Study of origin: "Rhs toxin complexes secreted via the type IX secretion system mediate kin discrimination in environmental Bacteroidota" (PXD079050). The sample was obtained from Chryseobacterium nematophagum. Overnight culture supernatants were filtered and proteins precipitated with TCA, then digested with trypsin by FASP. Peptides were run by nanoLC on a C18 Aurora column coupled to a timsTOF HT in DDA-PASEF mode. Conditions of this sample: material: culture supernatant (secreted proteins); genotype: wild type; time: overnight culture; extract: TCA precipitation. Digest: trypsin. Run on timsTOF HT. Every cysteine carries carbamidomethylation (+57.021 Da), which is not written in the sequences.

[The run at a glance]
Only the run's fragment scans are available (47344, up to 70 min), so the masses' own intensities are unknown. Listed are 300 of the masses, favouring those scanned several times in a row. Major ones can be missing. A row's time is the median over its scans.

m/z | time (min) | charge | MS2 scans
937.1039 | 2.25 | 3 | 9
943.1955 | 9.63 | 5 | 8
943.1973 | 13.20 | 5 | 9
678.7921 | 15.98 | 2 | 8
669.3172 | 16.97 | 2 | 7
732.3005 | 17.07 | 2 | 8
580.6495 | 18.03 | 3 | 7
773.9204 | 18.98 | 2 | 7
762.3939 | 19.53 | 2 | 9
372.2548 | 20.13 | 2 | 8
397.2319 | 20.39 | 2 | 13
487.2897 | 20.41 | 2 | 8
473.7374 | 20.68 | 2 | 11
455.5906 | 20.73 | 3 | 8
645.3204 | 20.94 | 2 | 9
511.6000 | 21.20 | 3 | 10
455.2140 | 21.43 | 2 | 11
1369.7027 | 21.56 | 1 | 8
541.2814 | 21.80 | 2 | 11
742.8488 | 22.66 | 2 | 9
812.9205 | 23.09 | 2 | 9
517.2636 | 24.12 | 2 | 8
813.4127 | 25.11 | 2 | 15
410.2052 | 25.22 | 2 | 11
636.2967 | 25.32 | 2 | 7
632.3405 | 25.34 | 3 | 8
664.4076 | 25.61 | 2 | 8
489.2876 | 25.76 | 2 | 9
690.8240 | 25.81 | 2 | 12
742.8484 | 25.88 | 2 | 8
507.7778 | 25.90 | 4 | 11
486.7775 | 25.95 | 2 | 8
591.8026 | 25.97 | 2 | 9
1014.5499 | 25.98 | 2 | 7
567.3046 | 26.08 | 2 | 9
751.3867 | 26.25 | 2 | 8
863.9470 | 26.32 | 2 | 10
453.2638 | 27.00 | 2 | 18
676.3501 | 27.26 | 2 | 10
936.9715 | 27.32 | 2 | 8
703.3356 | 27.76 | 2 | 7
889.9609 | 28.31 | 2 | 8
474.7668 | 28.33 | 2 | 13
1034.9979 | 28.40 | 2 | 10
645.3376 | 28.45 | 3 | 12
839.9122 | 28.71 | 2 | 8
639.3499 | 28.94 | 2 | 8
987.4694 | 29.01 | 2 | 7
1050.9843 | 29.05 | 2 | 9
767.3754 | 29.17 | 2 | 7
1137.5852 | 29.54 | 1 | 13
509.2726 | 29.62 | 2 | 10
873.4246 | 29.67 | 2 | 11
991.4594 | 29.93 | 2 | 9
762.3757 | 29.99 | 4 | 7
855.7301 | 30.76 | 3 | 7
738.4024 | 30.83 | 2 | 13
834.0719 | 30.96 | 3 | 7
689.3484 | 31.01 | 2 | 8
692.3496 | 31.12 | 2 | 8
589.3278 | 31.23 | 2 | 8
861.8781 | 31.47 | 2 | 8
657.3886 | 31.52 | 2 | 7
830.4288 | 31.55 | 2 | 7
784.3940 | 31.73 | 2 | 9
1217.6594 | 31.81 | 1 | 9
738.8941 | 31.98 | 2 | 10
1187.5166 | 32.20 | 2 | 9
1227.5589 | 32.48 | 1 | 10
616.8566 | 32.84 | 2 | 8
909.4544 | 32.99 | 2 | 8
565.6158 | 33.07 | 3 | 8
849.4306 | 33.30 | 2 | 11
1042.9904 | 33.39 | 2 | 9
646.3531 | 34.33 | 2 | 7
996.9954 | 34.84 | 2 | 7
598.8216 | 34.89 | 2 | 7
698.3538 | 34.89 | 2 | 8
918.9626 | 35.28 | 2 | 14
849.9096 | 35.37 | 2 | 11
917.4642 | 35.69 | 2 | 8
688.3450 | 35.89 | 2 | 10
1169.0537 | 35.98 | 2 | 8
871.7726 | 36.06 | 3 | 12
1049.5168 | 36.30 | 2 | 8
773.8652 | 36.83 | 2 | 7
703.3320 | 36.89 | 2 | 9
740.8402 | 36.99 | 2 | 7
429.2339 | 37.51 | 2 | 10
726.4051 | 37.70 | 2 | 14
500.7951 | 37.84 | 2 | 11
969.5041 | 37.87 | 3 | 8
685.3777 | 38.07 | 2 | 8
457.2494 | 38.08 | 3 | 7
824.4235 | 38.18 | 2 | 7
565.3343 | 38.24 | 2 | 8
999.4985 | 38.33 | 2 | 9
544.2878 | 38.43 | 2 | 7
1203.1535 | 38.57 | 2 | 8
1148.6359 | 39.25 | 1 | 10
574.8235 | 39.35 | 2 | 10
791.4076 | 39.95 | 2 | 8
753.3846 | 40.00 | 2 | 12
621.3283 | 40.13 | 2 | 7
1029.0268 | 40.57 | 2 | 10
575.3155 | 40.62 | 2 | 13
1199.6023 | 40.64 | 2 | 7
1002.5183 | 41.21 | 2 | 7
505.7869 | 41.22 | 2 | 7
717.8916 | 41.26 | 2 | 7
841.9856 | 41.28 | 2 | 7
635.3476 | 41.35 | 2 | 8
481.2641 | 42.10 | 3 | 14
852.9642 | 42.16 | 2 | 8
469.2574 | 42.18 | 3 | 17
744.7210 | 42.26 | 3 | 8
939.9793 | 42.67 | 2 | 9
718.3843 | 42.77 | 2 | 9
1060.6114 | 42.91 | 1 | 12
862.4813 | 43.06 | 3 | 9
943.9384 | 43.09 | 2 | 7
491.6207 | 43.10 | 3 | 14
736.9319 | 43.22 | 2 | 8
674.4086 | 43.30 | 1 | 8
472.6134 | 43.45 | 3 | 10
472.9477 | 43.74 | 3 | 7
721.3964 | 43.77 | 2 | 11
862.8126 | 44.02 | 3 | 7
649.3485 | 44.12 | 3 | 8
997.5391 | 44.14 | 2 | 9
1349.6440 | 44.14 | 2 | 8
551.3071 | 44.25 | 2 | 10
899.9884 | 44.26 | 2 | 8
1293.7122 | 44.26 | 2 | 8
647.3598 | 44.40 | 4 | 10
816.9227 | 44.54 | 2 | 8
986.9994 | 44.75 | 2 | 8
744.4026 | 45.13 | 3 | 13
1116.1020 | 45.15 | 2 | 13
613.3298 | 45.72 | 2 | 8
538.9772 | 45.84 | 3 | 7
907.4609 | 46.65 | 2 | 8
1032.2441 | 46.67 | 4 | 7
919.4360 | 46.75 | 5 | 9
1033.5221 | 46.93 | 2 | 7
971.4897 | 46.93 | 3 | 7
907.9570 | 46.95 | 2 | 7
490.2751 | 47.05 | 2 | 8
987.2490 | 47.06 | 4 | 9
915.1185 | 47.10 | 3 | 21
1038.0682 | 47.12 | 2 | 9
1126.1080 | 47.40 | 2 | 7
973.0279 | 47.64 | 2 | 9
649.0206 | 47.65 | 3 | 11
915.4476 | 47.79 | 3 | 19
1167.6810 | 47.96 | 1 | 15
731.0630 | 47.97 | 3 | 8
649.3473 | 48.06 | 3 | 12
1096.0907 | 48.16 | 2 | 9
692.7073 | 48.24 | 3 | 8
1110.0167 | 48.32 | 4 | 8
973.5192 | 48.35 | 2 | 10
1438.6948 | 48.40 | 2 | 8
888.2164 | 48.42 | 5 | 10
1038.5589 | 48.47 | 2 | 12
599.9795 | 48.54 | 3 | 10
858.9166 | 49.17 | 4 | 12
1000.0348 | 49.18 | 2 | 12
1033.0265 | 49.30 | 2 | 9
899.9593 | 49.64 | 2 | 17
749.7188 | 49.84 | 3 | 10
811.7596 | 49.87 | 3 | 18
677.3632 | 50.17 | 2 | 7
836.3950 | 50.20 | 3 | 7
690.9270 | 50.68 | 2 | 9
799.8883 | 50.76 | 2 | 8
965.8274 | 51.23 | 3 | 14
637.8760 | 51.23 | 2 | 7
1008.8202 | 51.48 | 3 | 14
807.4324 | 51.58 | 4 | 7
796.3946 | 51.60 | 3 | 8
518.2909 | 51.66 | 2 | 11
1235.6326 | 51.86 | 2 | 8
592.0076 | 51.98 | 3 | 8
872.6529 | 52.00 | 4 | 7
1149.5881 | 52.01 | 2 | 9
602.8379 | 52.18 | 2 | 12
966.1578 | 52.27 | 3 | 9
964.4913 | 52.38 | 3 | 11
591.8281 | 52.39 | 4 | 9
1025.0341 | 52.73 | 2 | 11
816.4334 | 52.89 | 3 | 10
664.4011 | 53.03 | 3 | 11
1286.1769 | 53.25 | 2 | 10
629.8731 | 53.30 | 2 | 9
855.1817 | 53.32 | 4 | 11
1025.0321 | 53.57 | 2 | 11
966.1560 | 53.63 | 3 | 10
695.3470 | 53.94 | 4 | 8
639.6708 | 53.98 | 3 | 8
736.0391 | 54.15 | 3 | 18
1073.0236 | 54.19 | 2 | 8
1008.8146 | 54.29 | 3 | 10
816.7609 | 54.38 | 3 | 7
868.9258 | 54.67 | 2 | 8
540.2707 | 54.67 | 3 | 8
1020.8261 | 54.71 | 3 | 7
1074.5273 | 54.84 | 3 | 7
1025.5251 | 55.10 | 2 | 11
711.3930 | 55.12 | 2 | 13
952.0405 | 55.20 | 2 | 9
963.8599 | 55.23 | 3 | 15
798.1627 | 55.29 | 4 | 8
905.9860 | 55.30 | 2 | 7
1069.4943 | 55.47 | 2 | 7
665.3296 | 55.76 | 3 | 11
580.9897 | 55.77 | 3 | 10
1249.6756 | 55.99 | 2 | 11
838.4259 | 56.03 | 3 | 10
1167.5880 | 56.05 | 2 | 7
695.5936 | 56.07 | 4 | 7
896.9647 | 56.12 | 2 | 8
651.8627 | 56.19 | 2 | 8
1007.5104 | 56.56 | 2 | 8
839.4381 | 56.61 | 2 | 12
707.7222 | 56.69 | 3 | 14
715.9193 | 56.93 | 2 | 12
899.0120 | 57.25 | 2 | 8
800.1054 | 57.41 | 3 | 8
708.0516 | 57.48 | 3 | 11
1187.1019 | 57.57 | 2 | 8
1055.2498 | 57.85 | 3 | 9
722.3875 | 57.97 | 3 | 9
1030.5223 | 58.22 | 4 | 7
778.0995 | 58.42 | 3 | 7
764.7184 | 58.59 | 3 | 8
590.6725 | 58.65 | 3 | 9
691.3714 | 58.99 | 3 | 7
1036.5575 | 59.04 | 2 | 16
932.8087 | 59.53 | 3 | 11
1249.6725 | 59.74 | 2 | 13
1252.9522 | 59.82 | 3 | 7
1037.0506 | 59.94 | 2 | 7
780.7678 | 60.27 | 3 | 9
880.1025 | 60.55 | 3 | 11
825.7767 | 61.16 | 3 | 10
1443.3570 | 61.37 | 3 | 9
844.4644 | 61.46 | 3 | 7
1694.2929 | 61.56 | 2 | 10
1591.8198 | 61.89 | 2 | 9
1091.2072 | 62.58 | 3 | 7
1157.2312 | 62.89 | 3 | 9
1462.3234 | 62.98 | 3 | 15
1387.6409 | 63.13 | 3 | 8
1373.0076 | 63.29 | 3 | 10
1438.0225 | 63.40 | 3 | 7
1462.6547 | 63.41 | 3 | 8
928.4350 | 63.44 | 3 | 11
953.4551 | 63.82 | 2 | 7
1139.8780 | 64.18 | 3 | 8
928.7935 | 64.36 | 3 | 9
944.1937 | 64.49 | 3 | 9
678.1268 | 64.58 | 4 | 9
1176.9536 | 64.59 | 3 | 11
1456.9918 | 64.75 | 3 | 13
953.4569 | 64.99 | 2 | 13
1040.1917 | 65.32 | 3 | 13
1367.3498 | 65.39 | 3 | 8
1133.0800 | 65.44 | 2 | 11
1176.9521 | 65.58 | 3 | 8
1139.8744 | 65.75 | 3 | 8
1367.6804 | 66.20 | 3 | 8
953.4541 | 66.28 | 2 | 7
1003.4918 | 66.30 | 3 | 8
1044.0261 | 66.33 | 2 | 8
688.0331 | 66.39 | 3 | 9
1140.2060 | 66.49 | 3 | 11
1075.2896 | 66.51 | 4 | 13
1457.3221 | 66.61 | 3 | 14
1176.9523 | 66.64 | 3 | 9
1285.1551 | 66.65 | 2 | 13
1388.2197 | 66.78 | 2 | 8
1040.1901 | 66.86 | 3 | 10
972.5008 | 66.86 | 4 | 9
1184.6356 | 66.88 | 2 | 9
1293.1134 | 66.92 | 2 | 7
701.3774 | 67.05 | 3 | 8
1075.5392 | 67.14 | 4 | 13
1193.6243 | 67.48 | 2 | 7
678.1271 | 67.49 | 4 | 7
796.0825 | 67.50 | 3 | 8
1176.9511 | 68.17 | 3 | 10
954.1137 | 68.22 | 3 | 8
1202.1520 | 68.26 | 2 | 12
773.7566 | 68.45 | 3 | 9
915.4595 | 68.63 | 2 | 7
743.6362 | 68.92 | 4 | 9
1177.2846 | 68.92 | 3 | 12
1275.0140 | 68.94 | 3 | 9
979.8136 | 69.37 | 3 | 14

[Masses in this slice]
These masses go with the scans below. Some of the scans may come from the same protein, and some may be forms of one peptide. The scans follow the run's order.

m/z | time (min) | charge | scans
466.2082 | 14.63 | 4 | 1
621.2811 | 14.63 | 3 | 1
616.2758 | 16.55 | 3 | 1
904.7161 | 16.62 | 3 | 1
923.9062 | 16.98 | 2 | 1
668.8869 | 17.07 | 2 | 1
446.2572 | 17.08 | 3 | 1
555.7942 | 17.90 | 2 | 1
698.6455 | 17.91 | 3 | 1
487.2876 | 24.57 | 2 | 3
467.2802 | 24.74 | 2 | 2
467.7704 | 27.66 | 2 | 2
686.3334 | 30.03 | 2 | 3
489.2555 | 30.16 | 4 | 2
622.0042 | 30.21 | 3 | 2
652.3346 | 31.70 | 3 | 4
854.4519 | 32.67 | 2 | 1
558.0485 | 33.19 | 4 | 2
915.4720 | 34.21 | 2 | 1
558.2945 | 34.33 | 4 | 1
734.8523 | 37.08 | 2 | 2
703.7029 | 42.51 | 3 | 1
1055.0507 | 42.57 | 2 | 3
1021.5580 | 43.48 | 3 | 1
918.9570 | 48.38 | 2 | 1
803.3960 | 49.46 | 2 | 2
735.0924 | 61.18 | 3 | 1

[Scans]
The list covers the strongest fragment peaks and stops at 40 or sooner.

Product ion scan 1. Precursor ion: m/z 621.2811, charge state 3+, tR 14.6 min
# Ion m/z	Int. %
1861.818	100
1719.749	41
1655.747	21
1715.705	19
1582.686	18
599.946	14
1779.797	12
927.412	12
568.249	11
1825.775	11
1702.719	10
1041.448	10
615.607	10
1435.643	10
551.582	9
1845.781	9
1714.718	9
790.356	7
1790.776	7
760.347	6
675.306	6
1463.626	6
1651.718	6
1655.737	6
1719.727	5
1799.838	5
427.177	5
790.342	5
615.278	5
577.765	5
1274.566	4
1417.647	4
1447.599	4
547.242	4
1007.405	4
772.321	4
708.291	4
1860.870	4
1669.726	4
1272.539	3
Sequence: AAHM(+15.99)SGHLNHNYNHDK
Confidence: 99%
Annotated peaks: 790.342: y6, 927.412: y7, 1041.448: y8, 577.765: y9^2, 1435.643: y12, 1582.686: y13, 1719.749: y14, 1790.776: y15, 427.177: b4, 708.291: b7, 675.306: b12^2, 1463.626: b13, 1715.705: b15, 1274.566: y10-NH3, 1417.647: y12-H2O, 1655.747: y14-CH4SO, 1702.719: y14-NH3, 1651.718: b15-CH4SO, 599.946: precursor-CH4SO^3, 615.278: precursor-H2O^3, 615.607: precursor-NH3^3, 1861.818: precursor

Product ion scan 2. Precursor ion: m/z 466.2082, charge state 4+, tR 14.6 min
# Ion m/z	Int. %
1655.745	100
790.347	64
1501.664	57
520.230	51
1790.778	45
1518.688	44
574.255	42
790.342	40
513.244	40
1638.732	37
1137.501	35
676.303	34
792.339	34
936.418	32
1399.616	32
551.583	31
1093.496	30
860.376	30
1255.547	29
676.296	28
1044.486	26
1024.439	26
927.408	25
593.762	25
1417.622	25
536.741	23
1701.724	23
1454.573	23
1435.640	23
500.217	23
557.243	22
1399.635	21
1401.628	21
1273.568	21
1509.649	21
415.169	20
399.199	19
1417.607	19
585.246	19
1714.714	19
The same neutral mass as scan 1, at another charge and at about the same time. Shared peaks include that scan's y6, y7, y12 and y15.
Sequence: AAHM(+15.99)SGHLNHNYNHDK
Confidence: 99%
Annotated peaks: 399.199: y3, 513.244: y4, 676.303: y5, 790.347: y6, 927.408: y7, 1435.640: y12, 860.376: y14^2, 1790.778: y15, 536.741: b10^2, 593.762: b11^2, 1137.501: y9-NH3, 1518.688: y13-CH4SO, 1655.745: y14-CH4SO, 1701.724: y14-H2O, 585.246: b11-NH3^2, 1399.616: b13-CH4SO, 792.339: b14-NH3^2

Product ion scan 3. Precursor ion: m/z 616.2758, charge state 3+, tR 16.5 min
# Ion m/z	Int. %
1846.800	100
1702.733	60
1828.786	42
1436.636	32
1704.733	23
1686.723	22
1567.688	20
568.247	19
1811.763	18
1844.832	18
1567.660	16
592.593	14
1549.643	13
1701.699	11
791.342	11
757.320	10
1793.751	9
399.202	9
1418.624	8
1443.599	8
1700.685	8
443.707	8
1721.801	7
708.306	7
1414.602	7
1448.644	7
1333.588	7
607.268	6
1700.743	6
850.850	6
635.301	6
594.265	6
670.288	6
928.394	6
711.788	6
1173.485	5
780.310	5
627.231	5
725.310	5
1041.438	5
Against scan 1, the neutral mass is about 15.02 Da lighter. Shifted by that mass: scan 1's b15 to 1700.685, y13 to 1567.660, y14 to 1704.733.
Sequence: AAHMSGHLNHNYN(+0.98)HDK
Confidence: 65%
Could also be: AAHMSGHLNHN(+0.98)YNHDK 30%
The doubt is over which residue is modified.
Annotated peaks for the leading candidate: 399.202: y3, 791.342: y6, 928.394: y7, 1436.636: y12, 1567.660: y13, 1704.733: y14, 592.593: y15^3, 1333.588: b12, 1700.685: b15, 850.850: b15^2, 1418.624: y12-H2O, 1549.643: y13-H2O, 1686.723: y14-H2O, 1846.800: precursor, 1701.699: b15 isotope

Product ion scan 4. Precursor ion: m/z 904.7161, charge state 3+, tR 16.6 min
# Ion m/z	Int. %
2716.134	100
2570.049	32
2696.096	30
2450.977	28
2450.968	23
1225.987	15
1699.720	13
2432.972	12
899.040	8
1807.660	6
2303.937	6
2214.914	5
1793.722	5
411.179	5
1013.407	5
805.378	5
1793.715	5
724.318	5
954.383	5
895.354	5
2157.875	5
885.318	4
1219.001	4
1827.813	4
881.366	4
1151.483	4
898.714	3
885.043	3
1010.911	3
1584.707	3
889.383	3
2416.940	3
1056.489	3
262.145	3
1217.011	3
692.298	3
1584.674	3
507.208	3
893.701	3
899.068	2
Sequence: AAHMSGHLNHNYNHDKCSCTDSR
Confidence: 99%
Annotated peaks: 885.318: y7, 1013.407: y8, 507.208: y8^2, 1793.715: y14, 954.383: y15^2, 1010.911: y16^2, 2157.875: y17, 2214.914: y18, 1151.483: y19^2, 2432.972: y20, 1217.011: y20^2, 2570.049: y21, 411.179: b4, 692.298: b7, 805.378: b8, 1056.489: b10, 724.318: b13^2, 1584.674: b14, 1699.720: b15, 1827.813: b16, 2450.977: b21, 1225.987: b21^2, 898.714: precursor-H2O^3, 899.040: precursor-NH3^3

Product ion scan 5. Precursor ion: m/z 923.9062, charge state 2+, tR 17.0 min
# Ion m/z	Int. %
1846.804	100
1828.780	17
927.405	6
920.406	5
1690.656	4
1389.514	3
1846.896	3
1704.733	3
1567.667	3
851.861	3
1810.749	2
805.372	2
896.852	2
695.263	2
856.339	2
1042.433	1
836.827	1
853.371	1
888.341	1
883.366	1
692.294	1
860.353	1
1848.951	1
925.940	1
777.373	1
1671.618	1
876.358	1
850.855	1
Against scan 1, this peptide measures about 15.02 Da lighter. Recurring here: that scan's y7. Moved by the same mass: that scan's y13 to 1567.667, y14 to 1704.733.
Sequence: AAHMSGHLN(+0.98)HNYNHDK
Confidence: 90%
Annotated peaks: 927.405: y7, 1042.433: y8, 1567.667: y13, 1704.733: y14, 692.294: b7, 805.372: b8, 920.406: b9, 850.855: b15^2, 1846.804: precursor

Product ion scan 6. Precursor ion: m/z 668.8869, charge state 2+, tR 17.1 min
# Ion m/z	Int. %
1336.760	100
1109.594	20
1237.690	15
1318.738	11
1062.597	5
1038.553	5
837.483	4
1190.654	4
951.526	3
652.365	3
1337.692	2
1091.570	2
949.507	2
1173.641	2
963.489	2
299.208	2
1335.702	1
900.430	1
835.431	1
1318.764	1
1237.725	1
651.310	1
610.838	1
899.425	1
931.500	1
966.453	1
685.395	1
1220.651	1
Sequence: VKASNGKTYIQK
Confidence: 99%
Annotated peaks: 652.365: y5, 837.483: y7, 951.526: y8, 1038.553: y9, 1109.594: y10, 1237.690: y11, 299.208: b3, 685.395: b7, 949.507: b9, 1062.597: b10, 1190.654: b11, 1220.651: y11-NH3, 610.838: y11-NH3^2, 931.500: b9-H2O, 1173.641: b11-NH3, 1336.760: precursor

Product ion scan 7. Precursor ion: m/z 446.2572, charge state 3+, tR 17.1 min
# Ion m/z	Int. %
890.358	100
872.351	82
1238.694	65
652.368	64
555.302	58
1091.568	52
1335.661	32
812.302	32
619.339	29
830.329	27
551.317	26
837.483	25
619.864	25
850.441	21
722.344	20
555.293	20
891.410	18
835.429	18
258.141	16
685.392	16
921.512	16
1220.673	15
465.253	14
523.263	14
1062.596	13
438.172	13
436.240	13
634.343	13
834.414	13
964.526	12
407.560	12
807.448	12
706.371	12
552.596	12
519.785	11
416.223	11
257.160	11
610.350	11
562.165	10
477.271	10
The same neutral mass as scan 6, in a different charge state and at about the same time. The peaks in common include that scan's b7, b10, y5 and y7.
Sequence: VKASNGKTYIQK
Confidence: 99%
Annotated peaks: 551.317: y4, 652.368: y5, 837.483: y7, 519.785: y9^2, 555.302: y10^2, 619.339: y11^2, 685.392: b7, 1062.596: b10, 257.160: y2-H2O, 258.141: y2-NH3, 1091.568: y10-H2O, 1220.673: y11-NH3, 610.350: y11-H2O^2

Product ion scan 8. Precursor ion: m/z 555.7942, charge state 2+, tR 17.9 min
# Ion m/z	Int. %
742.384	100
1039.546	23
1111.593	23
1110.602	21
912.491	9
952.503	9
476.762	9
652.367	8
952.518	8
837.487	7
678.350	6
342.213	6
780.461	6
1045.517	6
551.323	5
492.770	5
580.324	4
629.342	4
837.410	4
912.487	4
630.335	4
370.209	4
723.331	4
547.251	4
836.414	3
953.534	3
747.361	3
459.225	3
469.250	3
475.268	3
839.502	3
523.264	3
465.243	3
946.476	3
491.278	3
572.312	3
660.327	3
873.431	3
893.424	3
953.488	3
Relative to scan 7, the neutral mass is about 226.18 Da lighter. Shared peaks include that scan's y4, y5 and y7. Shifted by that mass: that scan's b7 to 459.225 (b5 here), b10 to 836.414 (b8 here).
Sequence: ASN(+0.98)GKTYIQK
Confidence: 99%
Annotated peaks: 551.323: y4, 652.367: y5, 780.461: y6, 837.487: y7, 952.503: y8, 476.762: y8^2, 1039.546: y9, 459.225: b5, 723.331: b7, 836.414: b8, 946.476: b9-H2O

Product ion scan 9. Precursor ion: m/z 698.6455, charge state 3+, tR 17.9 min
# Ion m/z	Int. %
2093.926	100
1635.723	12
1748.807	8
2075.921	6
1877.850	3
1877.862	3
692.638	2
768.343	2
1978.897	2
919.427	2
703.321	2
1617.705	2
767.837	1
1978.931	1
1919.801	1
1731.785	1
Sequence: DTEITENKEDTENREDR
Confidence: 99%
Annotated peaks: 919.427: y7, 703.321: y11^2, 767.837: y12^2, 1635.723: y13, 1748.807: y14, 1877.850: y15, 1978.897: y16, 1919.801: b16, 1617.705: y13-H2O, 1731.785: y14-NH3, 692.638: precursor-H2O^3, 2093.926: precursor, 768.343: y12^2 isotope

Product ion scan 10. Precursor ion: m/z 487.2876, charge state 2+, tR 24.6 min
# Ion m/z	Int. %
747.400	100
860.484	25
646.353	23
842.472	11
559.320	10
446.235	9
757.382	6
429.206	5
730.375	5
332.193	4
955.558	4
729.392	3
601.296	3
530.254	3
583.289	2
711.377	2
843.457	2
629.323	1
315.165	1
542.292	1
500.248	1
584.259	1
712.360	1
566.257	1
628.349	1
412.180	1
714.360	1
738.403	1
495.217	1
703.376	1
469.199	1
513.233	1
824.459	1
Sequence: ILTSINNAK
Confidence: 99%
Annotated peaks: 332.193: y3, 446.235: y4, 559.320: y5, 646.353: y6, 747.400: y7, 860.484: y8, 315.165: y3-NH3, 429.206: y4-NH3, 542.292: y5-NH3, 629.323: y6-NH3, 729.392: y7-H2O, 730.375: y7-NH3, 842.472: y8-H2O, 843.457: y8-NH3

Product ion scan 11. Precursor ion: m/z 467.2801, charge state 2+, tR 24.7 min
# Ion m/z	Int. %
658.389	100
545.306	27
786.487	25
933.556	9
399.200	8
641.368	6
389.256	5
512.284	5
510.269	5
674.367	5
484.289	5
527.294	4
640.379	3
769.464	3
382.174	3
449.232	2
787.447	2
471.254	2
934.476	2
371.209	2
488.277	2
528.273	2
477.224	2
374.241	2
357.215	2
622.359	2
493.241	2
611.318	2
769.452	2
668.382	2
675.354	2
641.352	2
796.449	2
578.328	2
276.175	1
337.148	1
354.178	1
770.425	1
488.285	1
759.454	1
Sequence: FKLGNNLK
Confidence: 99%
Annotated peaks: 374.241: y3, 488.285: y4, 545.306: y5, 658.389: y6, 786.487: y7, 276.175: b2, 389.256: b3, 674.367: b6, 787.447: b7, 357.215: y3-NH3, 471.254: y4-NH3, 528.273: y5-NH3, 641.368: y6-NH3, 769.452: y7-NH3, 770.425: b7-NH3, 759.454: a7, 933.556: precursor, 399.200: int LGNN

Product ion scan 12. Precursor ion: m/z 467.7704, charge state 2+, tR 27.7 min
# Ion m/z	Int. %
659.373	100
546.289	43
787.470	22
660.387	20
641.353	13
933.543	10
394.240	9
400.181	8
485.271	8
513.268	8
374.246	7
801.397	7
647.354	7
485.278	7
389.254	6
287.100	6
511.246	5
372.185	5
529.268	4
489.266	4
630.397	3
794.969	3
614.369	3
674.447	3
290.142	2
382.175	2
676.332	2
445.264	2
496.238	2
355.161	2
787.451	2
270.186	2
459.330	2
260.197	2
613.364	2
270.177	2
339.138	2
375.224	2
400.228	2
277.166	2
Sequence: FKLGNN(+0.98)LK
Confidence: 50%
Could also be: FKLGN(+0.98)NLK 50%
The doubt is over which residue is modified.
Annotated peaks for the leading candidate: 260.197: y2, 375.224: y3, 489.266: y4, 546.289: y5, 659.373: y6, 787.470: y7, 394.240: y7^2, 389.254: b3, 287.100: int GNN(+0.98), 400.181: int LGNN(+0.98)

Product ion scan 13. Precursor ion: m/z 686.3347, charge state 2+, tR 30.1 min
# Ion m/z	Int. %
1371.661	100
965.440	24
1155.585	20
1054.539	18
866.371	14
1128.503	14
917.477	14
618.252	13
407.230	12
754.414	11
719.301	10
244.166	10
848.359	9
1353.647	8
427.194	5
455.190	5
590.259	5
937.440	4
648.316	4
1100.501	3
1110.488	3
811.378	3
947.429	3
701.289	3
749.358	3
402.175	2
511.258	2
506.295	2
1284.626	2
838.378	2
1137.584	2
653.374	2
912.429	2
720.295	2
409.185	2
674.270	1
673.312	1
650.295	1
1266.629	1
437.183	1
Sequence: SETHYTFVYPK
Confidence: 99%
Annotated peaks: 244.166: y2, 407.230: y3, 506.295: y4, 653.374: y5, 754.414: y6, 917.477: y7, 1054.539: y8, 1155.585: y9, 1284.626: y10, 455.190: b4, 618.252: b5, 719.301: b6, 866.371: b7, 965.440: b8, 1128.503: b9, 1137.584: y9-H2O, 1266.629: y10-H2O, 437.183: b4-H2O, 701.289: b6-H2O, 848.359: b7-H2O, 947.429: b8-H2O, 1110.488: b9-H2O, 427.194: a4, 590.259: a5, 838.378: a7, 937.440: a8, 1100.501: a9, 1371.661: precursor, 511.258: int YTFV

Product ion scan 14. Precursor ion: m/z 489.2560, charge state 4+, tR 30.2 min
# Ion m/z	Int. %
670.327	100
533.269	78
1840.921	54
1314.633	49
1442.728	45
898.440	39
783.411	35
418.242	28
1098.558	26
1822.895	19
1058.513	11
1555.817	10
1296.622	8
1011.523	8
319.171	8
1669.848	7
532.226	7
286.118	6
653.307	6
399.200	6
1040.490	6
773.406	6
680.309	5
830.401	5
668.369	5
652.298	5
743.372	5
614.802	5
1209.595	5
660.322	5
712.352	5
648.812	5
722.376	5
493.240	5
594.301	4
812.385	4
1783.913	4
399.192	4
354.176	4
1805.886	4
Sequence: LGNNLKSESIDIHDVSGR
Confidence: 99%
Annotated peaks: 319.171: y3, 418.242: y4, 533.269: y5, 670.327: y6, 783.411: y7, 898.440: y8, 1011.523: y9, 1098.558: y10, 1314.633: y12, 1442.728: y13, 1555.817: y14, 1669.848: y15, 1783.913: y16, 1840.921: y17, 399.200: b4, 653.307: y6-NH3, 1209.595: y11-H2O, 1296.622: y12-H2O, 648.812: y12-H2O^2, 1822.895: y17-H2O, 286.118: int GNN

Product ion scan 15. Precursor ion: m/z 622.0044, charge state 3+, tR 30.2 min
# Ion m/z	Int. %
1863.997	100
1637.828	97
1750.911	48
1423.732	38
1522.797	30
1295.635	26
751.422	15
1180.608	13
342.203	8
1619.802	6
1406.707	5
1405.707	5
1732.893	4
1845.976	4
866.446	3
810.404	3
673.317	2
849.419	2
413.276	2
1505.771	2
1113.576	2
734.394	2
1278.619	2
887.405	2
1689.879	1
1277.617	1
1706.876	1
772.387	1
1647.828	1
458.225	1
Sequence: ILDVKDNTVDSGIYRR
Confidence: 99%
Annotated peaks: 751.422: y6, 866.446: y7, 1180.608: y10, 1295.635: y11, 1423.732: y12, 1522.797: y13, 1637.828: y14, 1750.911: y15, 342.203: b3, 1113.576: b10, 1689.879: b15, 734.394: y6-NH3, 849.419: y7-NH3, 1277.617: y11-H2O, 1278.619: y11-NH3, 1405.707: y12-H2O, 1406.707: y12-NH3, 1505.771: y13-NH3, 1619.802: y14-H2O, 810.404: y14-H2O^2, 1732.893: y15-H2O, 1863.997: precursor, 458.225: int DVKD

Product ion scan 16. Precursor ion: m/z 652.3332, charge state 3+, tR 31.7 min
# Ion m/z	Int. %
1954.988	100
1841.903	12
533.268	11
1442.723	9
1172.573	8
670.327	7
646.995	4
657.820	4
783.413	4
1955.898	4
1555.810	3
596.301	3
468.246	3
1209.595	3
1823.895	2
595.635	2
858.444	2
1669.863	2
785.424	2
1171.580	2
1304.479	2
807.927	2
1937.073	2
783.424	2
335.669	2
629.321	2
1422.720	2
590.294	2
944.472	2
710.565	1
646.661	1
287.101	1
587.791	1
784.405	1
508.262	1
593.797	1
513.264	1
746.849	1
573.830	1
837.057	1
Against scan 14, this peptide measures about 0.98 Da heavier. Shared peaks include scan 14's y5, y6, y7, y13, y14 and y15. Moved by the same mass: scan 14's y17 to 1841.903.
Sequence: LGN(+0.98)NLKSESIDIHDVSGR
Confidence: 70%
Could also be: LGNN(+0.98)LKSESIDIHDVSGR 25%
The doubt is over which residue is modified.
Annotated peaks for the leading candidate: 533.268: y5, 670.327: y6, 335.669: y6^2, 783.413: y7, 657.820: y12^2, 1442.723: y13, 1555.810: y14, 1669.863: y15, 595.635: y16^3, 1841.903: y17, 513.264: b5, 944.472: b9, 1172.573: b11, 1422.720: b13, 1209.595: y11-H2O, 1823.895: y17-H2O, 646.661: precursor-NH3^3, 1954.988: precursor, 287.101: int GN(+0.98)N

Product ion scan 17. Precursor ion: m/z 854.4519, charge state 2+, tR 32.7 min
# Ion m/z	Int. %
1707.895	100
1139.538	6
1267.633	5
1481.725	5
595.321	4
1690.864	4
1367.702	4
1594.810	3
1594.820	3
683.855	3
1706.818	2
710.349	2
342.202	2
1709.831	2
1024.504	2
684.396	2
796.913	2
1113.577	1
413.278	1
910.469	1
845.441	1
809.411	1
Compared with scan 15, the neutral mass is about 156.10 Da lighter. Recurring here: that scan's b3 and b10. Shifted by that mass: that scan's y6 to 595.321 (y5 here), y7 to 710.349 (y6 here), y10 to 1024.504 (y9 here), y11 to 1139.538 (y10 here), y12 to 1267.633 (y11 here).
Sequence: ILDVKDNTVDSGIYR
Confidence: 99%
Annotated peaks: 595.321: y5, 710.349: y6, 809.411: y7, 910.469: y8, 1024.504: y9, 1139.538: y10, 1267.633: y11, 683.855: y12^2, 1481.725: y13, 1594.810: y14, 342.202: b3, 684.396: b6, 1113.577: b10, 845.441: precursor-H2O^2, 1707.895: precursor

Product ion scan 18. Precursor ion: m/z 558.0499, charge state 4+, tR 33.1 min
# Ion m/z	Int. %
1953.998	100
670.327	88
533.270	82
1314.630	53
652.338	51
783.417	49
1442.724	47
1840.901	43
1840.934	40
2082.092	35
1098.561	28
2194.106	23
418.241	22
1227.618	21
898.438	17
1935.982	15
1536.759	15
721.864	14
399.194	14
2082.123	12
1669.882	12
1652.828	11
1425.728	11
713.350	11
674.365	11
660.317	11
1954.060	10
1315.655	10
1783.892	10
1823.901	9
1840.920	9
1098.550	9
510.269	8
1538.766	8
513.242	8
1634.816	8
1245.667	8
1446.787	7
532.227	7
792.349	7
Relative to scan 14, this peptide measures about 275.18 Da heavier. The peaks in common include scan 14's y6, y7, y8, y10, y12, y13, y16 and y17. Moved by the same mass: scan 14's b4 to 674.365 (b6 here).
Sequence: FKLGNNLKSESIDIHDVSGR
Confidence: 99%
Annotated peaks: 418.241: y4, 533.270: y5, 670.327: y6, 783.417: y7, 898.438: y8, 1098.550: y10, 1314.630: y12, 1442.724: y13, 721.864: y13^2, 1783.892: y16, 1840.920: y17, 1953.998: y18, 2082.092: y19, 674.365: b6, 713.350: y13-NH3^2, 1538.766: y14-NH3, 1652.828: y15-NH3, 1823.901: y17-NH3, 1935.982: y18-H2O

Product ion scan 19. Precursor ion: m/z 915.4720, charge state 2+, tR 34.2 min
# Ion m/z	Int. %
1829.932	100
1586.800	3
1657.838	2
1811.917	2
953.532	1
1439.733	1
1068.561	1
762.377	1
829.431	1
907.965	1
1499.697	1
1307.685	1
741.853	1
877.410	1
Sequence: TAAFDQKDYATSISLAK
Confidence: 90%
Annotated peaks: 953.532: y9, 1068.561: y10, 1439.733: y13, 1586.800: y14, 1657.838: y15, 829.431: y15^2, 762.377: b7, 877.410: b8, 1499.697: b14, 1307.685: y12-NH3, 1829.932: precursor

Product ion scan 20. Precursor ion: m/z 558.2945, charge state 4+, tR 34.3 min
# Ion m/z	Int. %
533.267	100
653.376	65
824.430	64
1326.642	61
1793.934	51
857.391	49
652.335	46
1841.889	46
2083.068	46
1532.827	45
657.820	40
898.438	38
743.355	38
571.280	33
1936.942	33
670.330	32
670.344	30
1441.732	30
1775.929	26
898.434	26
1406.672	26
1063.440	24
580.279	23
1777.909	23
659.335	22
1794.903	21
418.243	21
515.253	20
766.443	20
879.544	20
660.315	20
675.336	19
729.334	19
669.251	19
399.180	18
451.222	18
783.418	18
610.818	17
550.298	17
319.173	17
Sequence: FKLGNN(+0.98)LKSESIDIHDVSGR
Confidence: 50%
Could also be: FKLGN(+0.98)NLKSESIDIHDVSGR 40%; FKLGNNLKSESIDIHDVSGR picked at isotope +1 5%
Annotated peaks for the leading candidate: 319.173: y3, 418.243: y4, 533.267: y5, 670.330: y6, 783.418: y7, 898.438: y8, 657.820: y12^2, 1841.889: y17, 652.335: y18^3, 2083.068: y19, 675.336: b6, 515.253: y5-H2O, 1794.903: b16-H2O

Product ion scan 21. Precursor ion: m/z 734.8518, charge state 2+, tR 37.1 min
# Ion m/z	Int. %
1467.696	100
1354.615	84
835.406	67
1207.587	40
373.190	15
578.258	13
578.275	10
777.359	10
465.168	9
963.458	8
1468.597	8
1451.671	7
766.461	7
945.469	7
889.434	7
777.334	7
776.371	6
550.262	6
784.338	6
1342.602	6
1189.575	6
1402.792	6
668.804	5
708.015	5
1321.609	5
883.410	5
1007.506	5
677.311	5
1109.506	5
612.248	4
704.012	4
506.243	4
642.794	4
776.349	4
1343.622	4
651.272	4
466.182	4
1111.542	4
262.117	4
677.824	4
Sequence: FNPFQPASNGYAR
Confidence: 90%
Annotated peaks: 835.406: y8, 963.458: y9, 1207.587: y11, 1321.609: y12, 262.117: b2, 506.243: b4, 889.434: b8, 945.469: y9-H2O, 1189.575: y11-H2O, 373.190: int PFQ

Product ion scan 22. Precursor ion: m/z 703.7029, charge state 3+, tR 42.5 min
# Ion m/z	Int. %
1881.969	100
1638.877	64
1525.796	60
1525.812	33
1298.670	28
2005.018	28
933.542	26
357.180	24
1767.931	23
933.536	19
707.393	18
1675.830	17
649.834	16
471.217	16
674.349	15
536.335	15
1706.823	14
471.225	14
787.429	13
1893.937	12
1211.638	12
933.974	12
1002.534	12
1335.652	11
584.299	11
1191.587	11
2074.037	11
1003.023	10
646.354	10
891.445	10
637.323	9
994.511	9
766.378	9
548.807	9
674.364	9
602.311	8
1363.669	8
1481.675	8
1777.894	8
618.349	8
Sequence: NINEINISDYPKGN(+0.98)YILK
Confidence: 95%
Annotated peaks: 536.335: y4, 933.542: y8, 548.807: y9^2, 1211.638: y10, 1298.670: y11, 649.834: y11^2, 1525.796: y13, 1638.877: y14, 1767.931: y15, 1881.969: y16, 471.217: b4, 584.299: b5, 357.180: int INE, 674.349: int PKGN(+0.98)YI

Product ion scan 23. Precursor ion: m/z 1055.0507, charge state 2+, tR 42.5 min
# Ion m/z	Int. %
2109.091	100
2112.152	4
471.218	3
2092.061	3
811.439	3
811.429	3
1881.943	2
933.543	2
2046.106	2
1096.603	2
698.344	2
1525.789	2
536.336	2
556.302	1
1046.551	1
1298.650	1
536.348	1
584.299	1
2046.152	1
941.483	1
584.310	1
Same neutral mass as scan 22, at another charge and at about the same time. Shared peaks include that scan's b4, b5, y4, y8, y11, y13 and y16.
Sequence: NINEINISDYPKGN(+0.98)YILK
Confidence: 85%
Could also be: none of these 15%
Annotated peaks: 536.348: y4, 933.543: y8, 1096.603: y9, 1298.650: y11, 1525.789: y13, 1881.943: y16, 941.483: y16^2, 471.218: b4, 584.299: b5, 698.344: b6, 811.429: b7, 2109.091: precursor

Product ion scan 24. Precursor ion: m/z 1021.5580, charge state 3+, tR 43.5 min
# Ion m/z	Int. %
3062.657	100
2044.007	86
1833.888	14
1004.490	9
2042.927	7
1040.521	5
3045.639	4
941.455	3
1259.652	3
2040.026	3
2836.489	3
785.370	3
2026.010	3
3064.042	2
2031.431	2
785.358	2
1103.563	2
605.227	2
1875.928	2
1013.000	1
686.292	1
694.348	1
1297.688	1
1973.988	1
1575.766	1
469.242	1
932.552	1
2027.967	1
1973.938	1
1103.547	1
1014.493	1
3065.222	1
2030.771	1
Sequence: ILTSINNAKNINEINISDYPKGNYILK
Confidence: 60%
Could also be: none of these 40%
Annotated peaks: 932.552: y8, 1297.688: y11, 2836.489: y25, 1259.652: y22-NH3^2, 3062.657: precursor

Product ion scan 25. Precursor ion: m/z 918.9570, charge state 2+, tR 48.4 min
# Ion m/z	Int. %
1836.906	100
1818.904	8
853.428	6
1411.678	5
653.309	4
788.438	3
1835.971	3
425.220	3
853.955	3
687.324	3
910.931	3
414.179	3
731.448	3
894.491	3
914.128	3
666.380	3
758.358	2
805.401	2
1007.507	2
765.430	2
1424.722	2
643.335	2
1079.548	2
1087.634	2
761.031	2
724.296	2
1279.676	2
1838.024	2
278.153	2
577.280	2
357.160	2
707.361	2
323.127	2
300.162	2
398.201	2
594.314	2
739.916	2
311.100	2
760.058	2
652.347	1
Sequence: MPQGGSLSANQ(+0.98)INLFMK
Confidence: 60%
Could also be: MPQGGSLSAN(+0.98)QINLFMK 35%
The doubt is over which residue is modified.
Annotated peaks for the leading candidate: 278.153: y2, 425.220: y3, 652.347: y5, 765.430: y6, 1079.548: y9, 1279.676: y11, 853.428: y16^2, 357.160: b3, 414.179: b4, 758.358: b8, 653.309: b7-H2O, 1836.906: precursor

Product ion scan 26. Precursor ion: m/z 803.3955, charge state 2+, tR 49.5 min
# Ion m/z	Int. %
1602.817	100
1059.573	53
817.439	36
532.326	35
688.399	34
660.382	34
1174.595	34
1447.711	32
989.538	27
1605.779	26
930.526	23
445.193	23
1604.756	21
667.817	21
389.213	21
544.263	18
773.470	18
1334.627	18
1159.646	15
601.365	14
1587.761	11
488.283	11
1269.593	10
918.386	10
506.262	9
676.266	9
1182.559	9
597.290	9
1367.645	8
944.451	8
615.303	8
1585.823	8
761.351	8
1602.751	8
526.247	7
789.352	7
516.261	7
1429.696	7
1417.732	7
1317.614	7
Sequence: SALCDELESLVNQK
Confidence: 99%
Annotated peaks: 389.213: y3, 488.283: y4, 601.365: y5, 688.399: y6, 817.439: y7, 930.526: y8, 1059.573: y9, 1174.595: y10, 1334.627: y11, 667.817: y11^2, 1447.711: y12, 676.266: b6, 789.352: b7, 918.386: b8, 1429.696: y12-H2O, 761.351: a7, 1605.779: precursor

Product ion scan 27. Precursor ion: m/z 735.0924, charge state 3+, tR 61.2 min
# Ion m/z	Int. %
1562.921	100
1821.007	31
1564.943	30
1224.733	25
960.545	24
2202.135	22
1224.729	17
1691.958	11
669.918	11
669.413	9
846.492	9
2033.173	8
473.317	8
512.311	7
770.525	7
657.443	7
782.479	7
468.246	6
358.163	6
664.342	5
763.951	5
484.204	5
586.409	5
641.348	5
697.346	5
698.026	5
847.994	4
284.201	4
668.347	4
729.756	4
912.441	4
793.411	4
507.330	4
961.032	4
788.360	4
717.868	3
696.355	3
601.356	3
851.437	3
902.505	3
Sequence: GIIVEEPQIPDEIIAIVAKR
Confidence: 99%
Annotated peaks: 473.317: y4, 586.409: y5, 657.443: y6, 770.525: y7, 1224.733: y11, 669.413: y12^2, 1562.921: y14, 1691.958: y15, 846.492: y15^2, 1821.007: y16, 960.545: y17^2, 2033.173: y18, 284.201: b3, 512.311: b5, 641.348: b6, 902.505: y16-NH3^2, 358.163: int VEE, 468.246: int EPQI, 484.204: int EEPQ, 669.918: y12^2 isotope

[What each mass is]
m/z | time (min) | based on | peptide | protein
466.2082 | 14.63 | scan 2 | AAHM(+15.99)SGHLNHNYNHDK | TonB C-terminal domain-containing protein (A0A3M7L9B7)
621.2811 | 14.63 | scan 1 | AAHM(+15.99)SGHLNHNYNHDK | TonB C-terminal domain-containing protein (A0A3M7L9B7)
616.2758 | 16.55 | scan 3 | AAHMSGHLNHNYN(+0.98)HDK (site uncertain) | TonB C-terminal domain-containing protein (A0A3M7L9B7)
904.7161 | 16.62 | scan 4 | AAHMSGHLNHNYNHDKCSCTDSR | TonB C-terminal domain-containing protein (A0A3M7L9B7)
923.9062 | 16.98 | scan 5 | AAHMSGHLN(+0.98)HNYNHDK | TonB C-terminal domain-containing protein (A0A3M7L9B7)
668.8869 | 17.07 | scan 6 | VKASNGKTYIQK | T9SS C-terminal target domain-containing protein (A0A3M7L9F9)
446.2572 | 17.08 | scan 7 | VKASNGKTYIQK | T9SS C-terminal target domain-containing protein (A0A3M7L9F9)
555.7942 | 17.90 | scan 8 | ASN(+0.98)GKTYIQK | T9SS C-terminal target domain-containing protein (A0A3M7L9F9)
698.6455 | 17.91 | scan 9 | DTEITENKEDTENREDR | TonB C-terminal domain-containing protein (A0A3M7L9B7)
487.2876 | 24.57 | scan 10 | ILTSINNAK | T9SS C-terminal target domain-containing protein (A0A3M7L9F9)
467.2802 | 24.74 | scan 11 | FKLGNNLK | T9SS C-terminal target domain-containing protein (A0A3M7L9F9)
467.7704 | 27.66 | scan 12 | FKLGNN(+0.98)LK (site uncertain) | T9SS C-terminal target domain-containing protein (A0A3M7L9F9)
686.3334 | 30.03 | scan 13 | SETHYTFVYPK | TonB C-terminal domain-containing protein (A0A3M7L9B7)
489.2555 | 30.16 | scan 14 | LGNNLKSESIDIHDVSGR | T9SS C-terminal target domain-containing protein (A0A3M7L9F9)
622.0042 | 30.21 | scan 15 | ILDVKDNTVDSGIYRR | T9SS C-terminal target domain-containing protein (A0A3M7L9F9)
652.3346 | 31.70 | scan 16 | LGN(+0.98)NLKSESIDIHDVSGR (site uncertain) | T9SS C-terminal target domain-containing protein (A0A3M7L9F9)
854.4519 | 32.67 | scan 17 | ILDVKDNTVDSGIYR | T9SS C-terminal target domain-containing protein (A0A3M7L9F9)
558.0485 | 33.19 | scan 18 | FKLGNNLKSESIDIHDVSGR | T9SS C-terminal target domain-containing protein (A0A3M7L9F9)
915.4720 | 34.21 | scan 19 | TAAFDQKDYATSISLAK | yaiO
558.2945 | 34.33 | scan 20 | FKLGNN(+0.98)LKSESIDIHDVSGR (modification uncertain) | T9SS C-terminal target domain-containing protein (A0A3M7L9F9)
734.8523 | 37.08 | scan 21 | FNPFQPASNGYAR | T9SS C-terminal target domain-containing protein (A0A3M7L9F9)
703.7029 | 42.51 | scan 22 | NINEINISDYPKGN(+0.98)YILK | T9SS C-terminal target domain-containing protein (A0A3M7L9F9)
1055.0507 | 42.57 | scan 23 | NINEINISDYPKGN(+0.98)YILK | T9SS C-terminal target domain-containing protein (A0A3M7L9F9)
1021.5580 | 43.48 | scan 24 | ILTSINNAKNINEINISDYPKGNYILK (uncertain) | T9SS C-terminal target domain-containing protein (A0A3M7L9F9), if the peptide is right
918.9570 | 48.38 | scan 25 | MPQGGSLSANQ(+0.98)INLFMK (site uncertain) | Cytochrome c domain-containing protein (A0A3M7L613)
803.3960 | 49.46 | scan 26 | SALCDELESLVNQK | TonB C-terminal domain-containing protein (A0A3M7L9B7)
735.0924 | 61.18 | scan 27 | GIIVEEPQIPDEIIAIVAKR | TonB C-terminal domain-containing protein (A0A3M7L9B7)

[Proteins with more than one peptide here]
- Scans 1, 2, 3, 4, 5, 9, 13, 26 and 27: 6 peptides of TonB C-terminal domain-containing protein (D1632_05795, A0A3M7L9B7). These scans cover residues 97-119, 135-145 and 170-220 of its 387 residues.
- Scans 6, 7, 8, 10, 11, 12, 14, 15, 16, 17, 18, 20, 21, 22 and 23: 10 peptides of T9SS C-terminal target domain-containing protein (D1632_14900, A0A3M7L9F9). These scans cover residues 100-128 and 263-321 of its 325 residues. Scan 24 may belong here too.